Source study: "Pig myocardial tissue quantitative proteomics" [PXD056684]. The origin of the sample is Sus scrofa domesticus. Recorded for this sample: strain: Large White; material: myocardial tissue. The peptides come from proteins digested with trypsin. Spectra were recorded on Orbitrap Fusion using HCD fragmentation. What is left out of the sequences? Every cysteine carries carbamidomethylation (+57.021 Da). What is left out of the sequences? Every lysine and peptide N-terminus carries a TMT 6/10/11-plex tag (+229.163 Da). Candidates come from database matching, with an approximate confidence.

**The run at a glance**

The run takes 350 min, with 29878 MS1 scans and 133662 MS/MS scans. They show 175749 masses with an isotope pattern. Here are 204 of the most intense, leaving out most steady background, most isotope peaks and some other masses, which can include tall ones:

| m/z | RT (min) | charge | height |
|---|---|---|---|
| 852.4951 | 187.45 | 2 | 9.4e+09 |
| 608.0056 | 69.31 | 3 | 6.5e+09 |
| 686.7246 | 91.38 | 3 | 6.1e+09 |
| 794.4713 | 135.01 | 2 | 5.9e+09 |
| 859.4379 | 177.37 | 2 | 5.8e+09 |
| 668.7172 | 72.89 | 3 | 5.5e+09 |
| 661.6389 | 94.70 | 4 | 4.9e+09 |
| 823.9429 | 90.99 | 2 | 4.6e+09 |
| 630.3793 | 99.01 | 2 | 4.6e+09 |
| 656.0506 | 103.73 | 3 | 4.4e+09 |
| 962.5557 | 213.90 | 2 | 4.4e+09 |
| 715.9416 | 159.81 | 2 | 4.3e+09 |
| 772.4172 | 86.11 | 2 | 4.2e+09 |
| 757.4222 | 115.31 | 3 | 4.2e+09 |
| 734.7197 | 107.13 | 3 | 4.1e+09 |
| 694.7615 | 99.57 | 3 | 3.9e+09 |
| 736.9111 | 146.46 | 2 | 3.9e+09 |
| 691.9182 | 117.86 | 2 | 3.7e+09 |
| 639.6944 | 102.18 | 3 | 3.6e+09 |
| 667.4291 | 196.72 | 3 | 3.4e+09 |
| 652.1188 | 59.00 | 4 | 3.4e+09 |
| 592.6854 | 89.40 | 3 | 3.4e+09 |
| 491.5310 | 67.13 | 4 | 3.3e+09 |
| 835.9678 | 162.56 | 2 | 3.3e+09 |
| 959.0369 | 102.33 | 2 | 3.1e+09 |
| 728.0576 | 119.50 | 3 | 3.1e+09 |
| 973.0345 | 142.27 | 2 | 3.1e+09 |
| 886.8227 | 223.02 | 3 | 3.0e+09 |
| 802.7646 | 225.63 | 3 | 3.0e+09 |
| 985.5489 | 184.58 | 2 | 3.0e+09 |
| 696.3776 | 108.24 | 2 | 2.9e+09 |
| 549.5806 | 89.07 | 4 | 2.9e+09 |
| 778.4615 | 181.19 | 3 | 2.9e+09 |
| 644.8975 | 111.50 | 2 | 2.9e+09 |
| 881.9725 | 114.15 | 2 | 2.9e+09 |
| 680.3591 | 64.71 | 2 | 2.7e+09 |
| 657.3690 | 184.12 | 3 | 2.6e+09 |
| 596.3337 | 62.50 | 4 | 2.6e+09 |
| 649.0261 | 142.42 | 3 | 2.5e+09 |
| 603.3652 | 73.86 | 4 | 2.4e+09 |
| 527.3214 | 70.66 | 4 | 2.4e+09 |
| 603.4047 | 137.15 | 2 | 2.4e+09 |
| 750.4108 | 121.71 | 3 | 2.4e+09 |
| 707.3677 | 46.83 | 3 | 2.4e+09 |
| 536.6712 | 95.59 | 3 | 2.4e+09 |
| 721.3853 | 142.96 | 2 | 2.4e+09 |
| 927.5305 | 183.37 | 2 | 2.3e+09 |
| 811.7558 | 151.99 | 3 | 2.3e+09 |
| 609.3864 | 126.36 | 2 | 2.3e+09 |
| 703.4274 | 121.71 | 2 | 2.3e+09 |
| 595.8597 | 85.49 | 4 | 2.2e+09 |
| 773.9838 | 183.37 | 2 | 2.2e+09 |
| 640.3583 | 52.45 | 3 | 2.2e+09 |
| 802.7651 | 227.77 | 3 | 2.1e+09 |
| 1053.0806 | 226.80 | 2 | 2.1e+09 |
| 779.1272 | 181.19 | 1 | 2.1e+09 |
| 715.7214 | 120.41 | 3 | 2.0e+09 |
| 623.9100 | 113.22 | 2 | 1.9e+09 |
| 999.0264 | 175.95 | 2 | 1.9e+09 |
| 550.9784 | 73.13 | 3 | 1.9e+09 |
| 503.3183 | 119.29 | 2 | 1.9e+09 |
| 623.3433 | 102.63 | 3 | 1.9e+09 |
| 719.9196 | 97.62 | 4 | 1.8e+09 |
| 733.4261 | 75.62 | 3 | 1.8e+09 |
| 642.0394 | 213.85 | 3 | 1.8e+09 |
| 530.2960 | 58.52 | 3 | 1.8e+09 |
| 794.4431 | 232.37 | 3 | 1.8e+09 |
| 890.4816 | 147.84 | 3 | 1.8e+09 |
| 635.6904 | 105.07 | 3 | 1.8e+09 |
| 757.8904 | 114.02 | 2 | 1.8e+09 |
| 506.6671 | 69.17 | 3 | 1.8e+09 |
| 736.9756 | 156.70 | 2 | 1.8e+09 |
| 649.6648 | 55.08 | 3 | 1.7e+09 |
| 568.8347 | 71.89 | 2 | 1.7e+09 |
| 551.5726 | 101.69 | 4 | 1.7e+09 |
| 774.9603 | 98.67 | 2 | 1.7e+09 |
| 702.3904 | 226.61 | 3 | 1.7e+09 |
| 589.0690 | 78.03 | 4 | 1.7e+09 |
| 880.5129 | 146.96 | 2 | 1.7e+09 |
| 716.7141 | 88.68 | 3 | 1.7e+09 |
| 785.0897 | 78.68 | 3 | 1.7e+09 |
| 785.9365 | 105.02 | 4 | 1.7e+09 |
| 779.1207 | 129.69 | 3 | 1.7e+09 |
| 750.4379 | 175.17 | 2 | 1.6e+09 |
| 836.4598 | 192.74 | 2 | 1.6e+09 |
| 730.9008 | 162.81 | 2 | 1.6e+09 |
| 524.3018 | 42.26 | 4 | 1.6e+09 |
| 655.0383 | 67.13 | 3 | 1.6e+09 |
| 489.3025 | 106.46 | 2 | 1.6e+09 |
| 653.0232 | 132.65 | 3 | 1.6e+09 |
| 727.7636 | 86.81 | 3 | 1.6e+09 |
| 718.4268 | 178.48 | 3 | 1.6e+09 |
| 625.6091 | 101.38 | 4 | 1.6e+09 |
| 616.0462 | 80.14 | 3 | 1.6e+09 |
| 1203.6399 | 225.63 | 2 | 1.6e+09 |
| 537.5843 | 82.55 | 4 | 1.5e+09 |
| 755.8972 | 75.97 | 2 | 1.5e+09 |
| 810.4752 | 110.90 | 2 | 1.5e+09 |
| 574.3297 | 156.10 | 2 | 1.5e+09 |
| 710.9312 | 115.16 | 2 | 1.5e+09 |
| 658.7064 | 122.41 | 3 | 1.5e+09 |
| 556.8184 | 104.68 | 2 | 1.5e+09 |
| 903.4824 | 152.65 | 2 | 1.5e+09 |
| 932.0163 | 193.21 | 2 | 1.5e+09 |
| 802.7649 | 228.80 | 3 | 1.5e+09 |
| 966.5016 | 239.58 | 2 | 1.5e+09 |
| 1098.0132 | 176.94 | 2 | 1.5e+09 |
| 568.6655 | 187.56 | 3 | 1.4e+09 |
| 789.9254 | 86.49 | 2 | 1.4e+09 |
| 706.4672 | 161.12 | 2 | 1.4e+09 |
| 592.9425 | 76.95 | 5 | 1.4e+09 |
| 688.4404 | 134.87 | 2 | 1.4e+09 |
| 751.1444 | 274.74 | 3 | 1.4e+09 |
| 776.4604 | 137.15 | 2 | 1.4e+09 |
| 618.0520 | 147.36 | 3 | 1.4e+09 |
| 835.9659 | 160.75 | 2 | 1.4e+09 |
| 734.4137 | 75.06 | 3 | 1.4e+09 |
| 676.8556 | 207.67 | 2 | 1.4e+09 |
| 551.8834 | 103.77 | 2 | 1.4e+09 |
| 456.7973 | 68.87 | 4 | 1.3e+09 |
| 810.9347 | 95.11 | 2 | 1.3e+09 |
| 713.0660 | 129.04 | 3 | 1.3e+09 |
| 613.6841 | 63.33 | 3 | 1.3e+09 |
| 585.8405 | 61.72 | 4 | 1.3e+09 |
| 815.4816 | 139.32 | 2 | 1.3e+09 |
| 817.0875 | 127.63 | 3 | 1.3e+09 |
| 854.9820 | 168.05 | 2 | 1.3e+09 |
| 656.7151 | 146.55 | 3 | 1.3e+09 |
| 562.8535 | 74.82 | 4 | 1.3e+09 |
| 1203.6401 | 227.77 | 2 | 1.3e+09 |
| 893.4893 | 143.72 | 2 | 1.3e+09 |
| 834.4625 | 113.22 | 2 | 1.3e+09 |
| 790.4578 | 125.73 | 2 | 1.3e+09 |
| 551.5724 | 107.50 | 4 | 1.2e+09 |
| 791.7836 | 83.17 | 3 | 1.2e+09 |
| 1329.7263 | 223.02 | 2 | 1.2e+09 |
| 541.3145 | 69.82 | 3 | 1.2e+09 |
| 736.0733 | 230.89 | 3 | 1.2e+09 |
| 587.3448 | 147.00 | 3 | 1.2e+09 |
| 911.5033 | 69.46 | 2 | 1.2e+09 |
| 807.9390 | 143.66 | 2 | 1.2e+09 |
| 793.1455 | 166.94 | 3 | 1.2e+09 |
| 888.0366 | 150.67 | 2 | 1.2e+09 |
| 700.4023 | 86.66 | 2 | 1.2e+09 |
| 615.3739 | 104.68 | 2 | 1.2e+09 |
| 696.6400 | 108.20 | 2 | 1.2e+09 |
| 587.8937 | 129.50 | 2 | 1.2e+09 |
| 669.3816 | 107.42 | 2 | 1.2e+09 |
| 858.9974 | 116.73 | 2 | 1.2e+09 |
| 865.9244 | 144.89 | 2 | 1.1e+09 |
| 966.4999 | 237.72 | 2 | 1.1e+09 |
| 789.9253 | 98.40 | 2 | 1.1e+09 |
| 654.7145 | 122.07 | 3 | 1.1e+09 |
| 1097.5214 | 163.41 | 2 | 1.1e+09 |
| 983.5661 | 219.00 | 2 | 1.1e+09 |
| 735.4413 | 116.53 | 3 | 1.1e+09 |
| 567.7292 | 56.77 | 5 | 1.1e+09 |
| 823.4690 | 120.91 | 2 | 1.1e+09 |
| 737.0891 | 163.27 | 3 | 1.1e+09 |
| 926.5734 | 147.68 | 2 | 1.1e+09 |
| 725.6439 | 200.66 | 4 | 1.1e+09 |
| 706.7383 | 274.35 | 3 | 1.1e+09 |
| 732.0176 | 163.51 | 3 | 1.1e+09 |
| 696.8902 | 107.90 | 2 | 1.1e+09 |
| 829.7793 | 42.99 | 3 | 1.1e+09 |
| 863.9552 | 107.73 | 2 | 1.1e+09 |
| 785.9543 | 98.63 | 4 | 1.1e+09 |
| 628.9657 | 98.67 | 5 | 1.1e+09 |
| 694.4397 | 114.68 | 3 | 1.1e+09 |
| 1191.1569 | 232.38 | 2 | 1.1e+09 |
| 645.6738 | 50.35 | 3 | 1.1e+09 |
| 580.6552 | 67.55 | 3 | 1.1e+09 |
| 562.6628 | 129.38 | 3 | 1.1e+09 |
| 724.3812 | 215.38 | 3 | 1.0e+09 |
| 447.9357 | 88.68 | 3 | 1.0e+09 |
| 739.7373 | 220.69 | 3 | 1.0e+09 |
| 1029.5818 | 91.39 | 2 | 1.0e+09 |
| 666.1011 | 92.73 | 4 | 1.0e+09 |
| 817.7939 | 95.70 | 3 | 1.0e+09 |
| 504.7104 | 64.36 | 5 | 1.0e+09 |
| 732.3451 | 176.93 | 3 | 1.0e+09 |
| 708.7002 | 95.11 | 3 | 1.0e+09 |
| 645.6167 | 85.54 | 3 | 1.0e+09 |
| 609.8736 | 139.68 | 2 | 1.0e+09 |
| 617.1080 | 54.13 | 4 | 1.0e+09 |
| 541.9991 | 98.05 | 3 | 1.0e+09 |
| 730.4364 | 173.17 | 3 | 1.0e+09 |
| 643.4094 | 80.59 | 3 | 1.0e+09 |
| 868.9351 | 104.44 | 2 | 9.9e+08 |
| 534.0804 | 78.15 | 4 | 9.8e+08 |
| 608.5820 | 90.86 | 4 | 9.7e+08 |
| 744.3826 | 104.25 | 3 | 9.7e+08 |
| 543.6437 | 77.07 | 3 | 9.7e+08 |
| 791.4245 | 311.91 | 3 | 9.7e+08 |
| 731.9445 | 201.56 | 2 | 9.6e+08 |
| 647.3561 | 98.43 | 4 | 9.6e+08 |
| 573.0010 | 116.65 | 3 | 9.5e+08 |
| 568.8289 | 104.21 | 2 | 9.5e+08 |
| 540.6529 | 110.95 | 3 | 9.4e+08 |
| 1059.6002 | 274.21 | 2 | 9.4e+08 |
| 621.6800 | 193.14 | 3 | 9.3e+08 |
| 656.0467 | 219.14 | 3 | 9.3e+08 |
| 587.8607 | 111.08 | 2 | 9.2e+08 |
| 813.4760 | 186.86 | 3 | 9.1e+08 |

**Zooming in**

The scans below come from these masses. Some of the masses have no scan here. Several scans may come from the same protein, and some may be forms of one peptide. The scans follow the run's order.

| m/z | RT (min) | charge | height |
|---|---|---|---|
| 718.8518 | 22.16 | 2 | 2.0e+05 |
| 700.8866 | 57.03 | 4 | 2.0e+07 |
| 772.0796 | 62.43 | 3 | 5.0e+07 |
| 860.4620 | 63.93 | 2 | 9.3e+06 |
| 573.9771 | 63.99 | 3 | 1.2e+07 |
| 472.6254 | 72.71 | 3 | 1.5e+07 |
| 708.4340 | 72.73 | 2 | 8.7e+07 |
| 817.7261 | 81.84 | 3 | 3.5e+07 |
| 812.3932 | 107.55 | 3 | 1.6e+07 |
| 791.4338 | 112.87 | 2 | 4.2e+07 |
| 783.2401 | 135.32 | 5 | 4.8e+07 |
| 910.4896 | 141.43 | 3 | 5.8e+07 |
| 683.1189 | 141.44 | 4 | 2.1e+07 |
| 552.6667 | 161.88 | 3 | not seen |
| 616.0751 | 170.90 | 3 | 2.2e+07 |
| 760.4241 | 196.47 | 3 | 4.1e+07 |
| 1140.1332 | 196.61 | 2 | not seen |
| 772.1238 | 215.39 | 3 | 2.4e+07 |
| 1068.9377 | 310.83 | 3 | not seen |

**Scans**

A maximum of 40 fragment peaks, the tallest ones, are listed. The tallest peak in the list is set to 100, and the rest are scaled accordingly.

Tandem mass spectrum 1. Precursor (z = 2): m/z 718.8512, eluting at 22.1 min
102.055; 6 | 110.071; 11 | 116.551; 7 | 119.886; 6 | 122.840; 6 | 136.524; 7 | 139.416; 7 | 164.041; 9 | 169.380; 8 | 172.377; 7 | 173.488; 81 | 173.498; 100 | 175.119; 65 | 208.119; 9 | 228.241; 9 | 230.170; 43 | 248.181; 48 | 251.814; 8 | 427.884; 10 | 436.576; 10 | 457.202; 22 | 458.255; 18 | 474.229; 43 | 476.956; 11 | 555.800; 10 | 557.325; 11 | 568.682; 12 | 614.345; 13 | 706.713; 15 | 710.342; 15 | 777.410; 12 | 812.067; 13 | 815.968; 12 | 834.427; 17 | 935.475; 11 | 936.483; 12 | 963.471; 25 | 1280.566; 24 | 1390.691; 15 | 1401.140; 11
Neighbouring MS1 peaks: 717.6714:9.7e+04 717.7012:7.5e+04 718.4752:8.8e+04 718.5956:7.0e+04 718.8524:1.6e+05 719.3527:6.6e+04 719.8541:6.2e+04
Matches:
- GGNVGYGEPSDR - 99%
Protein: Hydroxysteroid dehydrogenase-like protein 2 (A0A8D0ZBJ9)
Peak annotations: y1 = 175.119 | y4 = 474.229 | b3 = 458.255 | b4 = 557.325 | b5 = 614.345 | b6 = 777.410 | b7 = 834.427 | b8 = 963.471 | y4-NH3 = 457.202 | a8 = 935.475 | parent-NH3^2 = 710.342 | E immonium = 102.055 | cleaved tag = 230.170 | a8 isotope = 936.483

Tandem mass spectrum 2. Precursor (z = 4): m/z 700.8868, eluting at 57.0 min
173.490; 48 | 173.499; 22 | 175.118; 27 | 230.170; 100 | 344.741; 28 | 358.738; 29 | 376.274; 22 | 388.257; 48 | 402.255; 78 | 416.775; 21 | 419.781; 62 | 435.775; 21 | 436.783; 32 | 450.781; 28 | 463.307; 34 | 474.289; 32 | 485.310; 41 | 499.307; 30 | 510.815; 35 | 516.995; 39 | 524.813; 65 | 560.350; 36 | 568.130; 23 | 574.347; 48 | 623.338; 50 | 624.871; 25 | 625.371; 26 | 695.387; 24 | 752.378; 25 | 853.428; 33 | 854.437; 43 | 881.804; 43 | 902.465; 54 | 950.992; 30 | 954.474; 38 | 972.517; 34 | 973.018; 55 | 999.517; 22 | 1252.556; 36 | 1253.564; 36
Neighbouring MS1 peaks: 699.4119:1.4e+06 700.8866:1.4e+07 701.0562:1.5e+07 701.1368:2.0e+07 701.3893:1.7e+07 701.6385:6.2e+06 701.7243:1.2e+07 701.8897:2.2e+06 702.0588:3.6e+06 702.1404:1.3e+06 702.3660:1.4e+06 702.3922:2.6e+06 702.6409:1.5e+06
Matches:
- EKSPPPPKPCSGAVEETFR - 90%
Protein: Hydroxysteroid dehydrogenase-like protein 2 (A0A8D0ZBJ9)
Peak annotations: y1 = 175.118 | y11 = 1252.556 | y14^2 = 902.465 | y15^2 = 950.992 | y16^2 = 999.517 | b2^2 = 358.738 | b3^2 = 402.255 | b4^2 = 450.781 | b5^2 = 499.307 | b8^3 = 516.995 | cleaved tag = 230.170 | y11 isotope = 1253.564
Likely co-fragmented peptide: KSWSTVTTECSK [z=3] - y1 = 376.274 | y2 = 463.307 | y3 = 623.338 | y4 = 752.378 | y5 = 853.428 | y6 = 954.474

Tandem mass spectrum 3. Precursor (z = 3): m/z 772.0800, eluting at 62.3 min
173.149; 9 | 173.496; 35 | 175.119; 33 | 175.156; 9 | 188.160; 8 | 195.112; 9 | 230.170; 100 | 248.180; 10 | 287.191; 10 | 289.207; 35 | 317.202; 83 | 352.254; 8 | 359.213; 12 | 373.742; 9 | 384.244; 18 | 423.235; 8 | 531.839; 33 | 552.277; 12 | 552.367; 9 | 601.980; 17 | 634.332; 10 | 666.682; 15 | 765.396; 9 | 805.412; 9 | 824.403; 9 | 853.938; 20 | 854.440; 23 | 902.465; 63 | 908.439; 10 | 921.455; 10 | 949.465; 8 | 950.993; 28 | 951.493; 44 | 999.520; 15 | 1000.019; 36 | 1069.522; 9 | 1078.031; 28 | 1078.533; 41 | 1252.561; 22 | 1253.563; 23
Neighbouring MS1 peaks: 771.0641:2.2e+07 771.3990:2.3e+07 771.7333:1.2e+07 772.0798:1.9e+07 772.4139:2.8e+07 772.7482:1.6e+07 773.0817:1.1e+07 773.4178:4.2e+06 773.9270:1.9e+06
Against scan 2, the neutral mass is about 486.30 Da lighter. The peaks in common include scan 2's y1, y11, y14^2, y15^2 and y16^2.
Matches:
- SPPPPKPCSGAVEETFR - 99%
Protein: Hydroxysteroid dehydrogenase-like protein 2 (A0A8D0ZBJ9)
Peak annotations: y1 = 175.119 | y3 = 423.235 | y4 = 552.277 | y8 = 908.439 | y11 = 1252.561 | y12^2 = 805.412 | y13^2 = 853.938 | y14^2 = 902.465 | y14^3 = 601.980 | y15^2 = 950.993 | y15^3 = 634.332 | y16^2 = 999.520 | y16^3 = 666.682 | b1 = 317.202 | b6^2 = 531.839 | a1 = 289.207 | int. PP = 195.112 | int. PPK = 552.367 | cleaved tag = 230.170 | y13^2 isotope = 854.440 | y15^2 isotope = 951.493 | y11 isotope = 1253.563

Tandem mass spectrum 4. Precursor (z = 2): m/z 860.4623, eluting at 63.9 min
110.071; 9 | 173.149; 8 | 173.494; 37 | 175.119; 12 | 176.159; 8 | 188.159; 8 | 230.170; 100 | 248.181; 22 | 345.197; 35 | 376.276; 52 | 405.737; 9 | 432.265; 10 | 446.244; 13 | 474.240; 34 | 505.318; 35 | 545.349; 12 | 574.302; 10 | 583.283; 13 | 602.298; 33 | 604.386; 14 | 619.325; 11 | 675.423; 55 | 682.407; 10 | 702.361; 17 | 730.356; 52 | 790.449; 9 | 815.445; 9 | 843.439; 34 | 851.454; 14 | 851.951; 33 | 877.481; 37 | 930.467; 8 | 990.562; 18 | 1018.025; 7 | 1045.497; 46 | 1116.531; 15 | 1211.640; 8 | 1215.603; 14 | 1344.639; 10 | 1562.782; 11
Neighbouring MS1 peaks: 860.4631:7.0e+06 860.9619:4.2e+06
Matches:
- DEQQISDAVEK - 99%
Protein: Hydroxysteroid dehydrogenase-like protein 2 (A0A8D0ZBJ9)
Peak annotations: y1 = 376.276 | y2 = 505.318 | y3 = 604.386 | y4 = 675.423 | y5 = 790.449 | y6 = 877.481 | y7 = 990.562 | b1 = 345.197 | b2 = 474.240 | b3 = 602.298 | b4 = 730.356 | b5 = 843.439 | b6 = 930.467 | b7 = 1045.497 | b8 = 1116.531 | b9 = 1215.603 | b10 = 1344.639 | a2 = 446.244 | a3 = 574.302 | a4 = 702.361 | a5 = 815.445 | parent-H2O^2 = 851.454 | parent-NH3^2 = 851.951 | cleaved tag = 230.170

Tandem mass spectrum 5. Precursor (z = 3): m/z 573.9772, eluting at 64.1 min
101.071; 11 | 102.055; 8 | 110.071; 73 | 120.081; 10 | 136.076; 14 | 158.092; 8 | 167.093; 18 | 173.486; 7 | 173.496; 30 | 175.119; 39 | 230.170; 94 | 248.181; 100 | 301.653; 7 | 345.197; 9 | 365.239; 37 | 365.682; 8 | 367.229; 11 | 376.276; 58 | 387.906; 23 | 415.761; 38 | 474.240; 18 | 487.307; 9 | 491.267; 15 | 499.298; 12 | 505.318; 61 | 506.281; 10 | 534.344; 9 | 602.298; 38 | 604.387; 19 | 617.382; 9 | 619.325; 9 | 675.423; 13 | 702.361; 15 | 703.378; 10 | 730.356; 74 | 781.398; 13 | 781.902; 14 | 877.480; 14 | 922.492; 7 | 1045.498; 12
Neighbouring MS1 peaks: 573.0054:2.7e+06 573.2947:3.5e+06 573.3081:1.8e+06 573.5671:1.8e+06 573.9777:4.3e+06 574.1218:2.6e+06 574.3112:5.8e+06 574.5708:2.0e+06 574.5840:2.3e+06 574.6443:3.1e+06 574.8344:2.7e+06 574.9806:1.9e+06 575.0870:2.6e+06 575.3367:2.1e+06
Same neutral mass as scan 4, at another charge and at about the same time. Recurring here: that scan's b3, b4, b7, y1, y2, y3, y4 and y6.
Matches:
- DEQQISDAVEK - 99%
Protein: Hydroxysteroid dehydrogenase-like protein 2 (A0A8D0ZBJ9)
Peak annotations: y1 = 376.276 | y2 = 505.318 | y3 = 604.387 | y4 = 675.423 | y6 = 877.480 | b1 = 345.197 | b2 = 474.240 | b3 = 602.298 | b4 = 730.356 | b7 = 1045.498 | y2-H2O = 487.307 | a4 = 702.361 | Q immonium = 101.071 | E immonium = 102.055 | cleaved tag = 230.170

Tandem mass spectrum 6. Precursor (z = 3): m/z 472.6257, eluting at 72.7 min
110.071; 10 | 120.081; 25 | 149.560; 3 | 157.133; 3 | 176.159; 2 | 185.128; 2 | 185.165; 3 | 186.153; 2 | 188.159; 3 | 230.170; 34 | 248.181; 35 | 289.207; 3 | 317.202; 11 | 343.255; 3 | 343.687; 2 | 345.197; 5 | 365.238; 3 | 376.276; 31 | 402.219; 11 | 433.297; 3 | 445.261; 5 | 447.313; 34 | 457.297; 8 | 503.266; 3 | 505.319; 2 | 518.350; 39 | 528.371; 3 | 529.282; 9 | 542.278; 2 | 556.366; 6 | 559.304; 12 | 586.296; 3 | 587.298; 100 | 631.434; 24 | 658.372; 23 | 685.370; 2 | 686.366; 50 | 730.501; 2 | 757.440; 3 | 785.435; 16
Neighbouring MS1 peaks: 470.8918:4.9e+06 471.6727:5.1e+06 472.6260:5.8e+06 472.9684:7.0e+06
Matches:
- DGANVVIAAK - 99%
Protein: Hydroxysteroid dehydrogenase-like protein 2 (A0A8D0ZBJ9)
Peak annotations: y1 = 376.276 | y2 = 447.313 | y3 = 518.350 | y4 = 631.434 | y5 = 730.501 | b1 = 345.197 | b2 = 402.219 | b4 = 587.298 | b5 = 686.366 | b6 = 785.435 | a1 = 317.202 | a3 = 445.261 | a4 = 559.304 | a5 = 658.372 | a6 = 757.440 | int. IA-CO = 157.133 | int. IA = 185.128 | cleaved tag = 230.170

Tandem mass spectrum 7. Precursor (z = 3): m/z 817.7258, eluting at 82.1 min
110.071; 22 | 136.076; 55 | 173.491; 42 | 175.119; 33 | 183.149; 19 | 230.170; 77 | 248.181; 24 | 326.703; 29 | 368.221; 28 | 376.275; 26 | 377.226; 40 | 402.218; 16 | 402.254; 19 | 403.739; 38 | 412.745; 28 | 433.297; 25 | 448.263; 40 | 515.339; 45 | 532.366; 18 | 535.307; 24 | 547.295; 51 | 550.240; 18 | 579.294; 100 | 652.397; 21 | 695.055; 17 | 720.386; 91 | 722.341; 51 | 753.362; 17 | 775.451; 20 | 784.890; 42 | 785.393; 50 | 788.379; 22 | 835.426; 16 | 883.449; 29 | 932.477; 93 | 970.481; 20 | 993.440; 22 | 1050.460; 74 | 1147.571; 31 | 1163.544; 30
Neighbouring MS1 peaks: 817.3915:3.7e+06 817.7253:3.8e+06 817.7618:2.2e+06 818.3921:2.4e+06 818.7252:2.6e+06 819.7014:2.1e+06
Matches:
- TAIHTAAM[Oxidation]DMLGGSGIESQCR - 95%
Protein: Hydroxysteroid dehydrogenase-like protein 2 (A0A8D0ZBJ9)
Peak annotations: y1 = 175.119 | y4 = 550.240 | y9 = 993.440 | y10 = 1050.460 | y11 = 1163.544 | b2 = 402.254 | b3 = 515.339 | b4 = 652.397 | b4^2 = 326.703 | b5^2 = 377.226 | b6^2 = 412.745 | b7^2 = 448.263 | b9^2 = 579.294 | b5-H2O^2 = 368.221 | b6-H2O^2 = 403.739 | H immonium = 110.071 | cleaved tag = 230.170

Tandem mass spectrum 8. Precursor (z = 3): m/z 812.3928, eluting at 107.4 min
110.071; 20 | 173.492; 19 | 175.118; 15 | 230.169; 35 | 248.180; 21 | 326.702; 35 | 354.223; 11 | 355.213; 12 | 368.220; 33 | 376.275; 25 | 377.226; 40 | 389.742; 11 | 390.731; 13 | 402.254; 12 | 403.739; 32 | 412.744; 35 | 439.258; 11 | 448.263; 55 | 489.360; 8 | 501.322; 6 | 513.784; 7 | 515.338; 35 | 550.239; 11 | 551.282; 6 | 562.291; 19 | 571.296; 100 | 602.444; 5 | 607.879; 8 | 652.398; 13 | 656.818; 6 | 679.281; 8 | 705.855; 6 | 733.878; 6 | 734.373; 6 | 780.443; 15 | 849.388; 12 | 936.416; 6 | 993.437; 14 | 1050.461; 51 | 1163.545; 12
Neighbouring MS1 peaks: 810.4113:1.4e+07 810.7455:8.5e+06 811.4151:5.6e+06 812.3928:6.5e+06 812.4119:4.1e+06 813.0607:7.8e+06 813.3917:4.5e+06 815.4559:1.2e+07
Against scan 7, this peptide measures about 16.00 Da lighter. The peaks in common include that scan's b5^2, b6^2, b7^2, y1, y4, y9, y10 and y11. Moved by the same mass, divided by the ion's charge: scan 7's b9^2 to 571.296.
Matches:
- TAIHTAAMDMLGGSGIESQCR - 99%
Protein: Hydroxysteroid dehydrogenase-like protein 2 (A0A8D0ZBJ9)
Peak annotations: y1 = 175.118 | y4 = 550.239 | y5 = 679.281 | y7 = 849.388 | y8 = 936.416 | y9 = 993.437 | y10 = 1050.461 | y11 = 1163.545 | b2 = 402.254 | b3 = 515.338 | b4 = 652.398 | b4^2 = 326.702 | b5^2 = 377.226 | b6^2 = 412.744 | b7^2 = 448.263 | b8^2 = 513.784 | b9^2 = 571.296 | b5-H2O^2 = 368.220 | b6-H2O^2 = 403.739 | b7-H2O^2 = 439.258 | b9-H2O^2 = 562.291 | H immonium = 110.071 | cleaved tag = 230.169

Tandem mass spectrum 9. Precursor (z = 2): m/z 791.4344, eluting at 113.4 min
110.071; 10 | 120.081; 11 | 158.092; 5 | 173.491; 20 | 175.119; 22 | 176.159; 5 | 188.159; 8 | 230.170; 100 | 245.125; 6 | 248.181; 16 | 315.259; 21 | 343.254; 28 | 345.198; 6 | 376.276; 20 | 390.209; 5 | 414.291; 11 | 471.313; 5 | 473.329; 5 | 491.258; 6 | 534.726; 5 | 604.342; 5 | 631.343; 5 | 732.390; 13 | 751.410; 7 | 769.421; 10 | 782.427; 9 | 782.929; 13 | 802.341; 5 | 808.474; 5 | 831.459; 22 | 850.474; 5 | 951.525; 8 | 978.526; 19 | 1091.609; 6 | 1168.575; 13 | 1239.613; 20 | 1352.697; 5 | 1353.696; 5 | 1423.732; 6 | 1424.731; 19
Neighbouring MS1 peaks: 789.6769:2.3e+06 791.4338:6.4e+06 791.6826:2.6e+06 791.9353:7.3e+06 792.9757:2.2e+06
Matches:
- LAGCTVFITGASR - 99%
Protein: Hydroxysteroid dehydrogenase-like protein 2 (A0A8D0ZBJ9)
Peak annotations: y1 = 175.119 | y4 = 390.209 | y5 = 491.258 | y6 = 604.342 | y7 = 751.410 | y8 = 850.474 | y9 = 951.525 | y11 = 1168.575 | y12 = 1239.613 | b1 = 343.254 | b2 = 414.291 | b3 = 471.313 | b4 = 631.343 | b5 = 732.390 | b6 = 831.459 | b7 = 978.526 | b8 = 1091.609 | y1-NH3 = 158.092 | y2-NH3 = 245.125 | a1 = 315.259 | parent-H2O^2 = 782.427 | F immonium = 120.081 | cleaved tag = 230.170 | parent-H2O^2 isotope = 782.929

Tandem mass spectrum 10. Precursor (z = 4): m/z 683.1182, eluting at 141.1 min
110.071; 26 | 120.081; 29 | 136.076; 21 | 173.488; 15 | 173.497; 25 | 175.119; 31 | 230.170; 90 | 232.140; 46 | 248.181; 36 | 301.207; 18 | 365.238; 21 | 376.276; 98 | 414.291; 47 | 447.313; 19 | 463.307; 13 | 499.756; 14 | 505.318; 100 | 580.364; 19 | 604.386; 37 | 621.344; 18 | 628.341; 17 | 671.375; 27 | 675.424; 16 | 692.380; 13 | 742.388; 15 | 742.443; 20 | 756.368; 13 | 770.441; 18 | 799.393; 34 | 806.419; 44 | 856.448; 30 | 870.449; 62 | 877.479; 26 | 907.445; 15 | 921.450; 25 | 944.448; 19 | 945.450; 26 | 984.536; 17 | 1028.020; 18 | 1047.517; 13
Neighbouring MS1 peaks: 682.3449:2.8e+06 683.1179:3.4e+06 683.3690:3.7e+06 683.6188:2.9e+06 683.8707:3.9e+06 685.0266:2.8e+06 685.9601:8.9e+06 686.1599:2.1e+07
Relative to scan 4, the neutral mass is about 1009.53 Da heavier. The peaks in common include that scan's y1, y2, y3, y4 and y6.
Matches:
- ALPCVVDVRDEQQISDAVEK - 99%
Protein: Hydroxysteroid dehydrogenase-like protein 2 (A0A8D0ZBJ9)
Peak annotations: y1 = 376.276 | y2 = 505.318 | y3 = 604.386 | y4 = 675.424 | y6 = 877.479 | b1 = 301.207 | b2 = 414.291 | b4 = 671.375 | b5 = 770.441 | b7 = 984.536 | b11^2 = 742.388 | b12^2 = 806.419 | b13^2 = 870.449 | b16^2 = 1028.020 | a5 = 742.443 | cleaved tag = 230.170

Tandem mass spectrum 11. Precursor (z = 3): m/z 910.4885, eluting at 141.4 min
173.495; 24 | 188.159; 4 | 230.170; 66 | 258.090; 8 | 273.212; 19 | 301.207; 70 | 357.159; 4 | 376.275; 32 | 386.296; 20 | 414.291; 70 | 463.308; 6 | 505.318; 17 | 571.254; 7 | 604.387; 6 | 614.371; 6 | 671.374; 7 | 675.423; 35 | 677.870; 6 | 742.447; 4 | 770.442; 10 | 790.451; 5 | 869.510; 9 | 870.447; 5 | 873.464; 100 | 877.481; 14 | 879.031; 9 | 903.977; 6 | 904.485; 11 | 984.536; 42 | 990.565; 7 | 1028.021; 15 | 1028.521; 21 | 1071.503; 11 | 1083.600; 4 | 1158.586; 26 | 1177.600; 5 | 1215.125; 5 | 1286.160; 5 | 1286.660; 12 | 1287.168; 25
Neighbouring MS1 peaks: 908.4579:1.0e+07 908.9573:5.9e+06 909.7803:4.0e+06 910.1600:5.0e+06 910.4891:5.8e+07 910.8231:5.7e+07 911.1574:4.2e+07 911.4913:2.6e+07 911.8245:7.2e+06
The same neutral mass as scan 10, at another charge and at about the same time. The peaks in common include that scan's b7, b13^2, b16^2, y1, y2, y3, y4 and y6.
Matches:
- ALPCVVDVRDEQQISDAVEK - 99%
Protein: Hydroxysteroid dehydrogenase-like protein 2 (A0A8D0ZBJ9)
Peak annotations: y1 = 376.275 | y2 = 505.318 | y3 = 604.387 | y4 = 675.423 | y5 = 790.451 | y6 = 877.481 | y7 = 990.565 | y13^2 = 873.464 | y18^2 = 1158.586 | y19^2 = 1215.125 | b1 = 301.207 | b2 = 414.291 | b4 = 671.374 | b5 = 770.442 | b6 = 869.510 | b7 = 984.536 | b8 = 1083.600 | b10^2 = 677.870 | b13^2 = 870.447 | b16^2 = 1028.021 | b19^2 = 1177.600 | a1 = 273.212 | a2 = 386.296 | a5 = 742.447 | parent-H2O^3 = 904.485 | int. PC = 258.090 | int. PCV = 357.159 | int. PCVVD = 571.254 | cleaved tag = 230.170 | b16^2 isotope = 1028.521

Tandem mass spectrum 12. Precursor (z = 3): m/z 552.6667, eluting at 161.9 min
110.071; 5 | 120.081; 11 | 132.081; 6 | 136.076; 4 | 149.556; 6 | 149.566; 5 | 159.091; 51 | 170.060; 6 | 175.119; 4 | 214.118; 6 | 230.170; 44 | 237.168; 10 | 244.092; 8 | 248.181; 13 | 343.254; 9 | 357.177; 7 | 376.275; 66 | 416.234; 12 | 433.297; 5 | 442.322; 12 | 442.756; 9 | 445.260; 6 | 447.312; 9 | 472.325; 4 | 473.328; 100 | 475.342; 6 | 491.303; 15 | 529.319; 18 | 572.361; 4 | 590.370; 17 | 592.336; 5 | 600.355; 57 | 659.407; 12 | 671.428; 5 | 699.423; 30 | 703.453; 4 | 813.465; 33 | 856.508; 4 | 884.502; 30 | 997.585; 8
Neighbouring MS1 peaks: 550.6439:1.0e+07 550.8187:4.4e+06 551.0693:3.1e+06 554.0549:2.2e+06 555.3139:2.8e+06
Matches:
- GEIAVNALWPK - 99%
Protein: Hydroxysteroid dehydrogenase-like protein 2 (A0A8D0ZBJ9)
Peak annotations: y1 = 376.275 | y2 = 473.328 | y2^2 = 237.168 | y3 = 659.407 | b2 = 416.234 | b3 = 529.319 | b4 = 600.355 | b5 = 699.423 | b6 = 813.465 | b7 = 884.502 | b8 = 997.585 | a4 = 572.361 | a5 = 671.428 | a7 = 856.508 | int. VN = 214.118 | W immonium = 159.091 | cleaved tag = 230.170

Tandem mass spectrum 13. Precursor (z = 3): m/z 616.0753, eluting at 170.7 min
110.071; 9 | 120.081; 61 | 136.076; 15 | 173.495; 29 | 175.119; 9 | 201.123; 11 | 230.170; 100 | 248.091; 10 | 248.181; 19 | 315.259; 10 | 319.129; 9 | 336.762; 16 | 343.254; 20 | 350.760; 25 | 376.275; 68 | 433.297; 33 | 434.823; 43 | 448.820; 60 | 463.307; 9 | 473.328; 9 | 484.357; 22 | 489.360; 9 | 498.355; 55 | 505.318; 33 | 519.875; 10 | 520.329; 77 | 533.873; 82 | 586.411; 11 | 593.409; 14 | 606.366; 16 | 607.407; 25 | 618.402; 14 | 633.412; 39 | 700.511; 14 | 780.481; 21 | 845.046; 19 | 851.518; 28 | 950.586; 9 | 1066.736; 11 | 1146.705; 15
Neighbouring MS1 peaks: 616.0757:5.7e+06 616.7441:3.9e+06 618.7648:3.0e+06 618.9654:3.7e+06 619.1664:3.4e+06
Matches:
- LKPVVAFLSGK - 99%
Protein: Hydroxysteroid dehydrogenase-like protein 2 (A0A8D0ZBJ9)
Peak annotations: y1 = 376.275 | y2 = 433.297 | y3 = 520.329 | y4 = 633.412 | y5 = 780.481 | y6 = 851.518 | y7 = 950.586 | y9 = 1146.705 | b1 = 343.254 | b2 = 700.511 | b2^2 = 350.760 | b4^2 = 448.820 | b5^2 = 498.355 | b6 = 1066.736 | b6^2 = 533.873 | b7^2 = 607.407 | a1 = 315.259 | int. LS = 201.123 | F immonium = 120.081 | cleaved tag = 230.170

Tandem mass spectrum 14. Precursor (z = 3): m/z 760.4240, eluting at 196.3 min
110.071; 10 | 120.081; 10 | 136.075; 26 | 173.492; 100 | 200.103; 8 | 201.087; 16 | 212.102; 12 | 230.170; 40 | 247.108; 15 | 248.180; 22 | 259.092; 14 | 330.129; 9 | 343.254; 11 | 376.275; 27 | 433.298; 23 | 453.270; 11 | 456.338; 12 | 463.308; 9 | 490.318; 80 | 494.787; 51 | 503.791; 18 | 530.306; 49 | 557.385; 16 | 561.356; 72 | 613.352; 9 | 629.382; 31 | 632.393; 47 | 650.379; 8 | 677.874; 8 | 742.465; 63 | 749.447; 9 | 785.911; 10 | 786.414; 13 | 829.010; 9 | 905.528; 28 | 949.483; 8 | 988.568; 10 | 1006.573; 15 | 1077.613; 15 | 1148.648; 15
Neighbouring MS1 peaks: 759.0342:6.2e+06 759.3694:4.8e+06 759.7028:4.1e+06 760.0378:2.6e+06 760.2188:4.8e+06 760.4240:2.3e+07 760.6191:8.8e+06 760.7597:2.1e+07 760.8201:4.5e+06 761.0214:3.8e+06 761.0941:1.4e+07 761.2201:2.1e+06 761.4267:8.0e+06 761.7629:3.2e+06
Matches:
- LQGTIYTAAEEIQAAGGK - 99%
Protein: Hydroxysteroid dehydrogenase-like protein 2 (A0A8D0ZBJ9)
Peak annotations: y1 = 376.275 | y2 = 433.298 | y3 = 490.318 | y4 = 561.356 | y5 = 632.393 | b1 = 343.254 | b4 = 629.382 | b5 = 742.465 | b6 = 905.528 | b7 = 1006.573 | b8 = 1077.613 | b9 = 1148.648 | b7-H2O = 988.568 | int. QA = 200.103 | int. AE = 201.087 | int. EE = 259.092 | int. AEE = 330.129 | Y immonium = 136.075 | cleaved tag = 230.170

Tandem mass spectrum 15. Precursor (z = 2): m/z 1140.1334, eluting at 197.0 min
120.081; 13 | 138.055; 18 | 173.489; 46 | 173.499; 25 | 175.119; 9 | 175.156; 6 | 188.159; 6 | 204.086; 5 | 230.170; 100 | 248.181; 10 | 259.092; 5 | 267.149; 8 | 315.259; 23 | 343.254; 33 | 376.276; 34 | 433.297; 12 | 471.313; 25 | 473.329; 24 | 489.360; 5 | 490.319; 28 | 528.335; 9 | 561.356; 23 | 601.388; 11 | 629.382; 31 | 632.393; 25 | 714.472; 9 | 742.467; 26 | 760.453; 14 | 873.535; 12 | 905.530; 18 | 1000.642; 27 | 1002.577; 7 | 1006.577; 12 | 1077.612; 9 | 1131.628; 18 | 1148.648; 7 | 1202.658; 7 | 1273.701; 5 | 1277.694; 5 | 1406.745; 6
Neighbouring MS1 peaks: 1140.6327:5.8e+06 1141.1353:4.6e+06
The same neutral mass as scan 14, at another charge. Recurring here: that scan's b7, b8, b9, y1, y2, y3, y4 and y5.
Matches:
- LQGTIYTAAEEIQAAGGK - 99%
Protein: Hydroxysteroid dehydrogenase-like protein 2 (A0A8D0ZBJ9)
Peak annotations: y1 = 376.276 | y2 = 433.297 | y3 = 490.319 | y4 = 561.356 | y5 = 632.393 | y6 = 760.453 | y7 = 873.535 | y8 = 1002.577 | y9 = 1131.628 | y10 = 1202.658 | y11 = 1273.701 | b1 = 343.254 | b2 = 471.313 | b3 = 528.335 | b4 = 629.382 | b5 = 742.467 | b6 = 905.530 | b7 = 1006.577 | b8 = 1077.612 | b9 = 1148.648 | b10 = 1277.694 | b11 = 1406.745 | a1 = 315.259 | a4 = 601.388 | a5 = 714.472 | int. EE = 259.092 | cleaved tag = 230.170

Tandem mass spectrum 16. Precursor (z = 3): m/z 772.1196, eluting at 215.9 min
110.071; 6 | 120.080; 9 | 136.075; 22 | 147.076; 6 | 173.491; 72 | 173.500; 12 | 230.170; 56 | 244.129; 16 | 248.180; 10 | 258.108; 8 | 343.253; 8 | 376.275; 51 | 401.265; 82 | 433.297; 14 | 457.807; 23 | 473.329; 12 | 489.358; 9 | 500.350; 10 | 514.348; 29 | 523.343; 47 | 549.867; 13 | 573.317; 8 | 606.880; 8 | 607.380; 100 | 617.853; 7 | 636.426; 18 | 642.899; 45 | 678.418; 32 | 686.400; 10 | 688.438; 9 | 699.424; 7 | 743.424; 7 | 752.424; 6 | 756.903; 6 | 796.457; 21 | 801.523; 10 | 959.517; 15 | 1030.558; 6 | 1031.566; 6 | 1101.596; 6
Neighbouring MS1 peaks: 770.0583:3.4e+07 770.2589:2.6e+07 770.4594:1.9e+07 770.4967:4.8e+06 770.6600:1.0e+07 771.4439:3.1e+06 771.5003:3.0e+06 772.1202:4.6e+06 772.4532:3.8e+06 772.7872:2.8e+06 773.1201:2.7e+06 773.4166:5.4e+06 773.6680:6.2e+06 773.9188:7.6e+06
Matches:
- KVDIIADAAYCIFK - 99%
Protein: Hydroxysteroid dehydrogenase-like protein 2 (A0A8D0ZBJ9)
Peak annotations: y1 = 376.275 | y2 = 523.343 | y3 = 636.426 | y4 = 796.457 | y5 = 959.517 | y6 = 1030.558 | y7 = 1101.596 | b3 = 801.523 | b3^2 = 401.265 | b4^2 = 457.807 | b5^2 = 514.348 | b6^2 = 549.867 | b7^2 = 607.380 | b8^2 = 642.899 | b9^2 = 678.418 | int. ADA = 258.108 | F immonium = 120.080 | Y immonium = 136.075 | cleaved tag = 230.170 | y6 isotope = 1031.566

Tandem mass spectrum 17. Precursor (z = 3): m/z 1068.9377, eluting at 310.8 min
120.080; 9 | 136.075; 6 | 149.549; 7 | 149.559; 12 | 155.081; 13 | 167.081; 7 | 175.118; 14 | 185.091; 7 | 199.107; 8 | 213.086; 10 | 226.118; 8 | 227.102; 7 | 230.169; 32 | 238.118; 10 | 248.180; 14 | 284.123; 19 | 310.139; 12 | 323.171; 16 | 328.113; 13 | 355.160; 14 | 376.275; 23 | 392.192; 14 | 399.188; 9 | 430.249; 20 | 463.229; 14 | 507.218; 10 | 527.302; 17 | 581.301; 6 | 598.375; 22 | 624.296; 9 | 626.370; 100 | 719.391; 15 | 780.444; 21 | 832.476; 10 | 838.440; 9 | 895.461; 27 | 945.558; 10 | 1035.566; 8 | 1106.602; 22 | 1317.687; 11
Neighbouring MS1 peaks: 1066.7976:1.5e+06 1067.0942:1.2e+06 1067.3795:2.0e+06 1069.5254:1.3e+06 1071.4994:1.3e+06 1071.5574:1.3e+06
Matches:
- FGGIDILVNNASAISLTNTLETPTKR via the M+1 peak - 55%
- anything else - 45%
Protein: Hydroxysteroid dehydrogenase-like protein 2 (A0A8D0ZBJ9), if the peptide is right
Peak annotations: y1 = 175.118 | b5 = 719.391 | b6 = 832.476 | b7 = 945.558 | F immonium = 120.080 | cleaved tag = 230.169

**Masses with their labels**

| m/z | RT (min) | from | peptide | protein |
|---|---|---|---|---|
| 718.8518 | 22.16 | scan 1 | GGNVGYGEPSDR | Hydroxysteroid dehydrogenase-like protein 2 (A0A8D0ZBJ9) |
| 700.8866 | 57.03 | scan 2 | EKSPPPPKPCSGAVEETFR | Hydroxysteroid dehydrogenase-like protein 2 (A0A8D0ZBJ9) |
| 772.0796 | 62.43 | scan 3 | SPPPPKPCSGAVEETFR | Hydroxysteroid dehydrogenase-like protein 2 (A0A8D0ZBJ9) |
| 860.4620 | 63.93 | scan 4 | DEQQISDAVEK | Hydroxysteroid dehydrogenase-like protein 2 (A0A8D0ZBJ9) |
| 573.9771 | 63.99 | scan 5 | DEQQISDAVEK | Hydroxysteroid dehydrogenase-like protein 2 (A0A8D0ZBJ9) |
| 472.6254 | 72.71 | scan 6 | DGANVVIAAK | Hydroxysteroid dehydrogenase-like protein 2 (A0A8D0ZBJ9) |
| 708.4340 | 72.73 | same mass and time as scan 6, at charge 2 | DGANVVIAAK | Hydroxysteroid dehydrogenase-like protein 2 (A0A8D0ZBJ9) |
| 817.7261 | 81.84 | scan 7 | TAIHTAAM[Oxidation]DMLGGSGIESQCR | Hydroxysteroid dehydrogenase-like protein 2 (A0A8D0ZBJ9) |
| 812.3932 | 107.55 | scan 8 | TAIHTAAMDMLGGSGIESQCR | Hydroxysteroid dehydrogenase-like protein 2 (A0A8D0ZBJ9) |
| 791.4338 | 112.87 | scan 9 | LAGCTVFITGASR | Hydroxysteroid dehydrogenase-like protein 2 (A0A8D0ZBJ9) |
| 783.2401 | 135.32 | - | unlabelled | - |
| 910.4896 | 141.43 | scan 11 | ALPCVVDVRDEQQISDAVEK | Hydroxysteroid dehydrogenase-like protein 2 (A0A8D0ZBJ9) |
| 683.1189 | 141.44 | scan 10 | ALPCVVDVRDEQQISDAVEK | Hydroxysteroid dehydrogenase-like protein 2 (A0A8D0ZBJ9) |
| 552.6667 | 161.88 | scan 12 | GEIAVNALWPK | Hydroxysteroid dehydrogenase-like protein 2 (A0A8D0ZBJ9) |
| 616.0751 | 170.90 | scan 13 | LKPVVAFLSGK | Hydroxysteroid dehydrogenase-like protein 2 (A0A8D0ZBJ9) |
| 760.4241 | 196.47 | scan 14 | LQGTIYTAAEEIQAAGGK | Hydroxysteroid dehydrogenase-like protein 2 (A0A8D0ZBJ9) |
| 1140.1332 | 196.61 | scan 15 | LQGTIYTAAEEIQAAGGK | Hydroxysteroid dehydrogenase-like protein 2 (A0A8D0ZBJ9) |
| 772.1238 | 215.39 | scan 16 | KVDIIADAAYCIFK | Hydroxysteroid dehydrogenase-like protein 2 (A0A8D0ZBJ9) |
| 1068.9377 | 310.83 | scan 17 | FGGIDILVNNASAISLTNTLETPTKR via the M+1 peak (uncertain) | Hydroxysteroid dehydrogenase-like protein 2 (A0A8D0ZBJ9), if the peptide is right |

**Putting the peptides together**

- Scans 1, 2, 3, 4, 5, 6, 7, 8, 9, 10, 11, 12, 13, 14, 15 and 16: 12 peptides of Hydroxysteroid dehydrogenase-like protein 2 (A0A8D0ZBJ9). These scans cover residues 35-47, 60-69, 77-114, 215-260, 324-342, 380-391 and 411-421 of its 445 residues. Scan 17 may belong here too.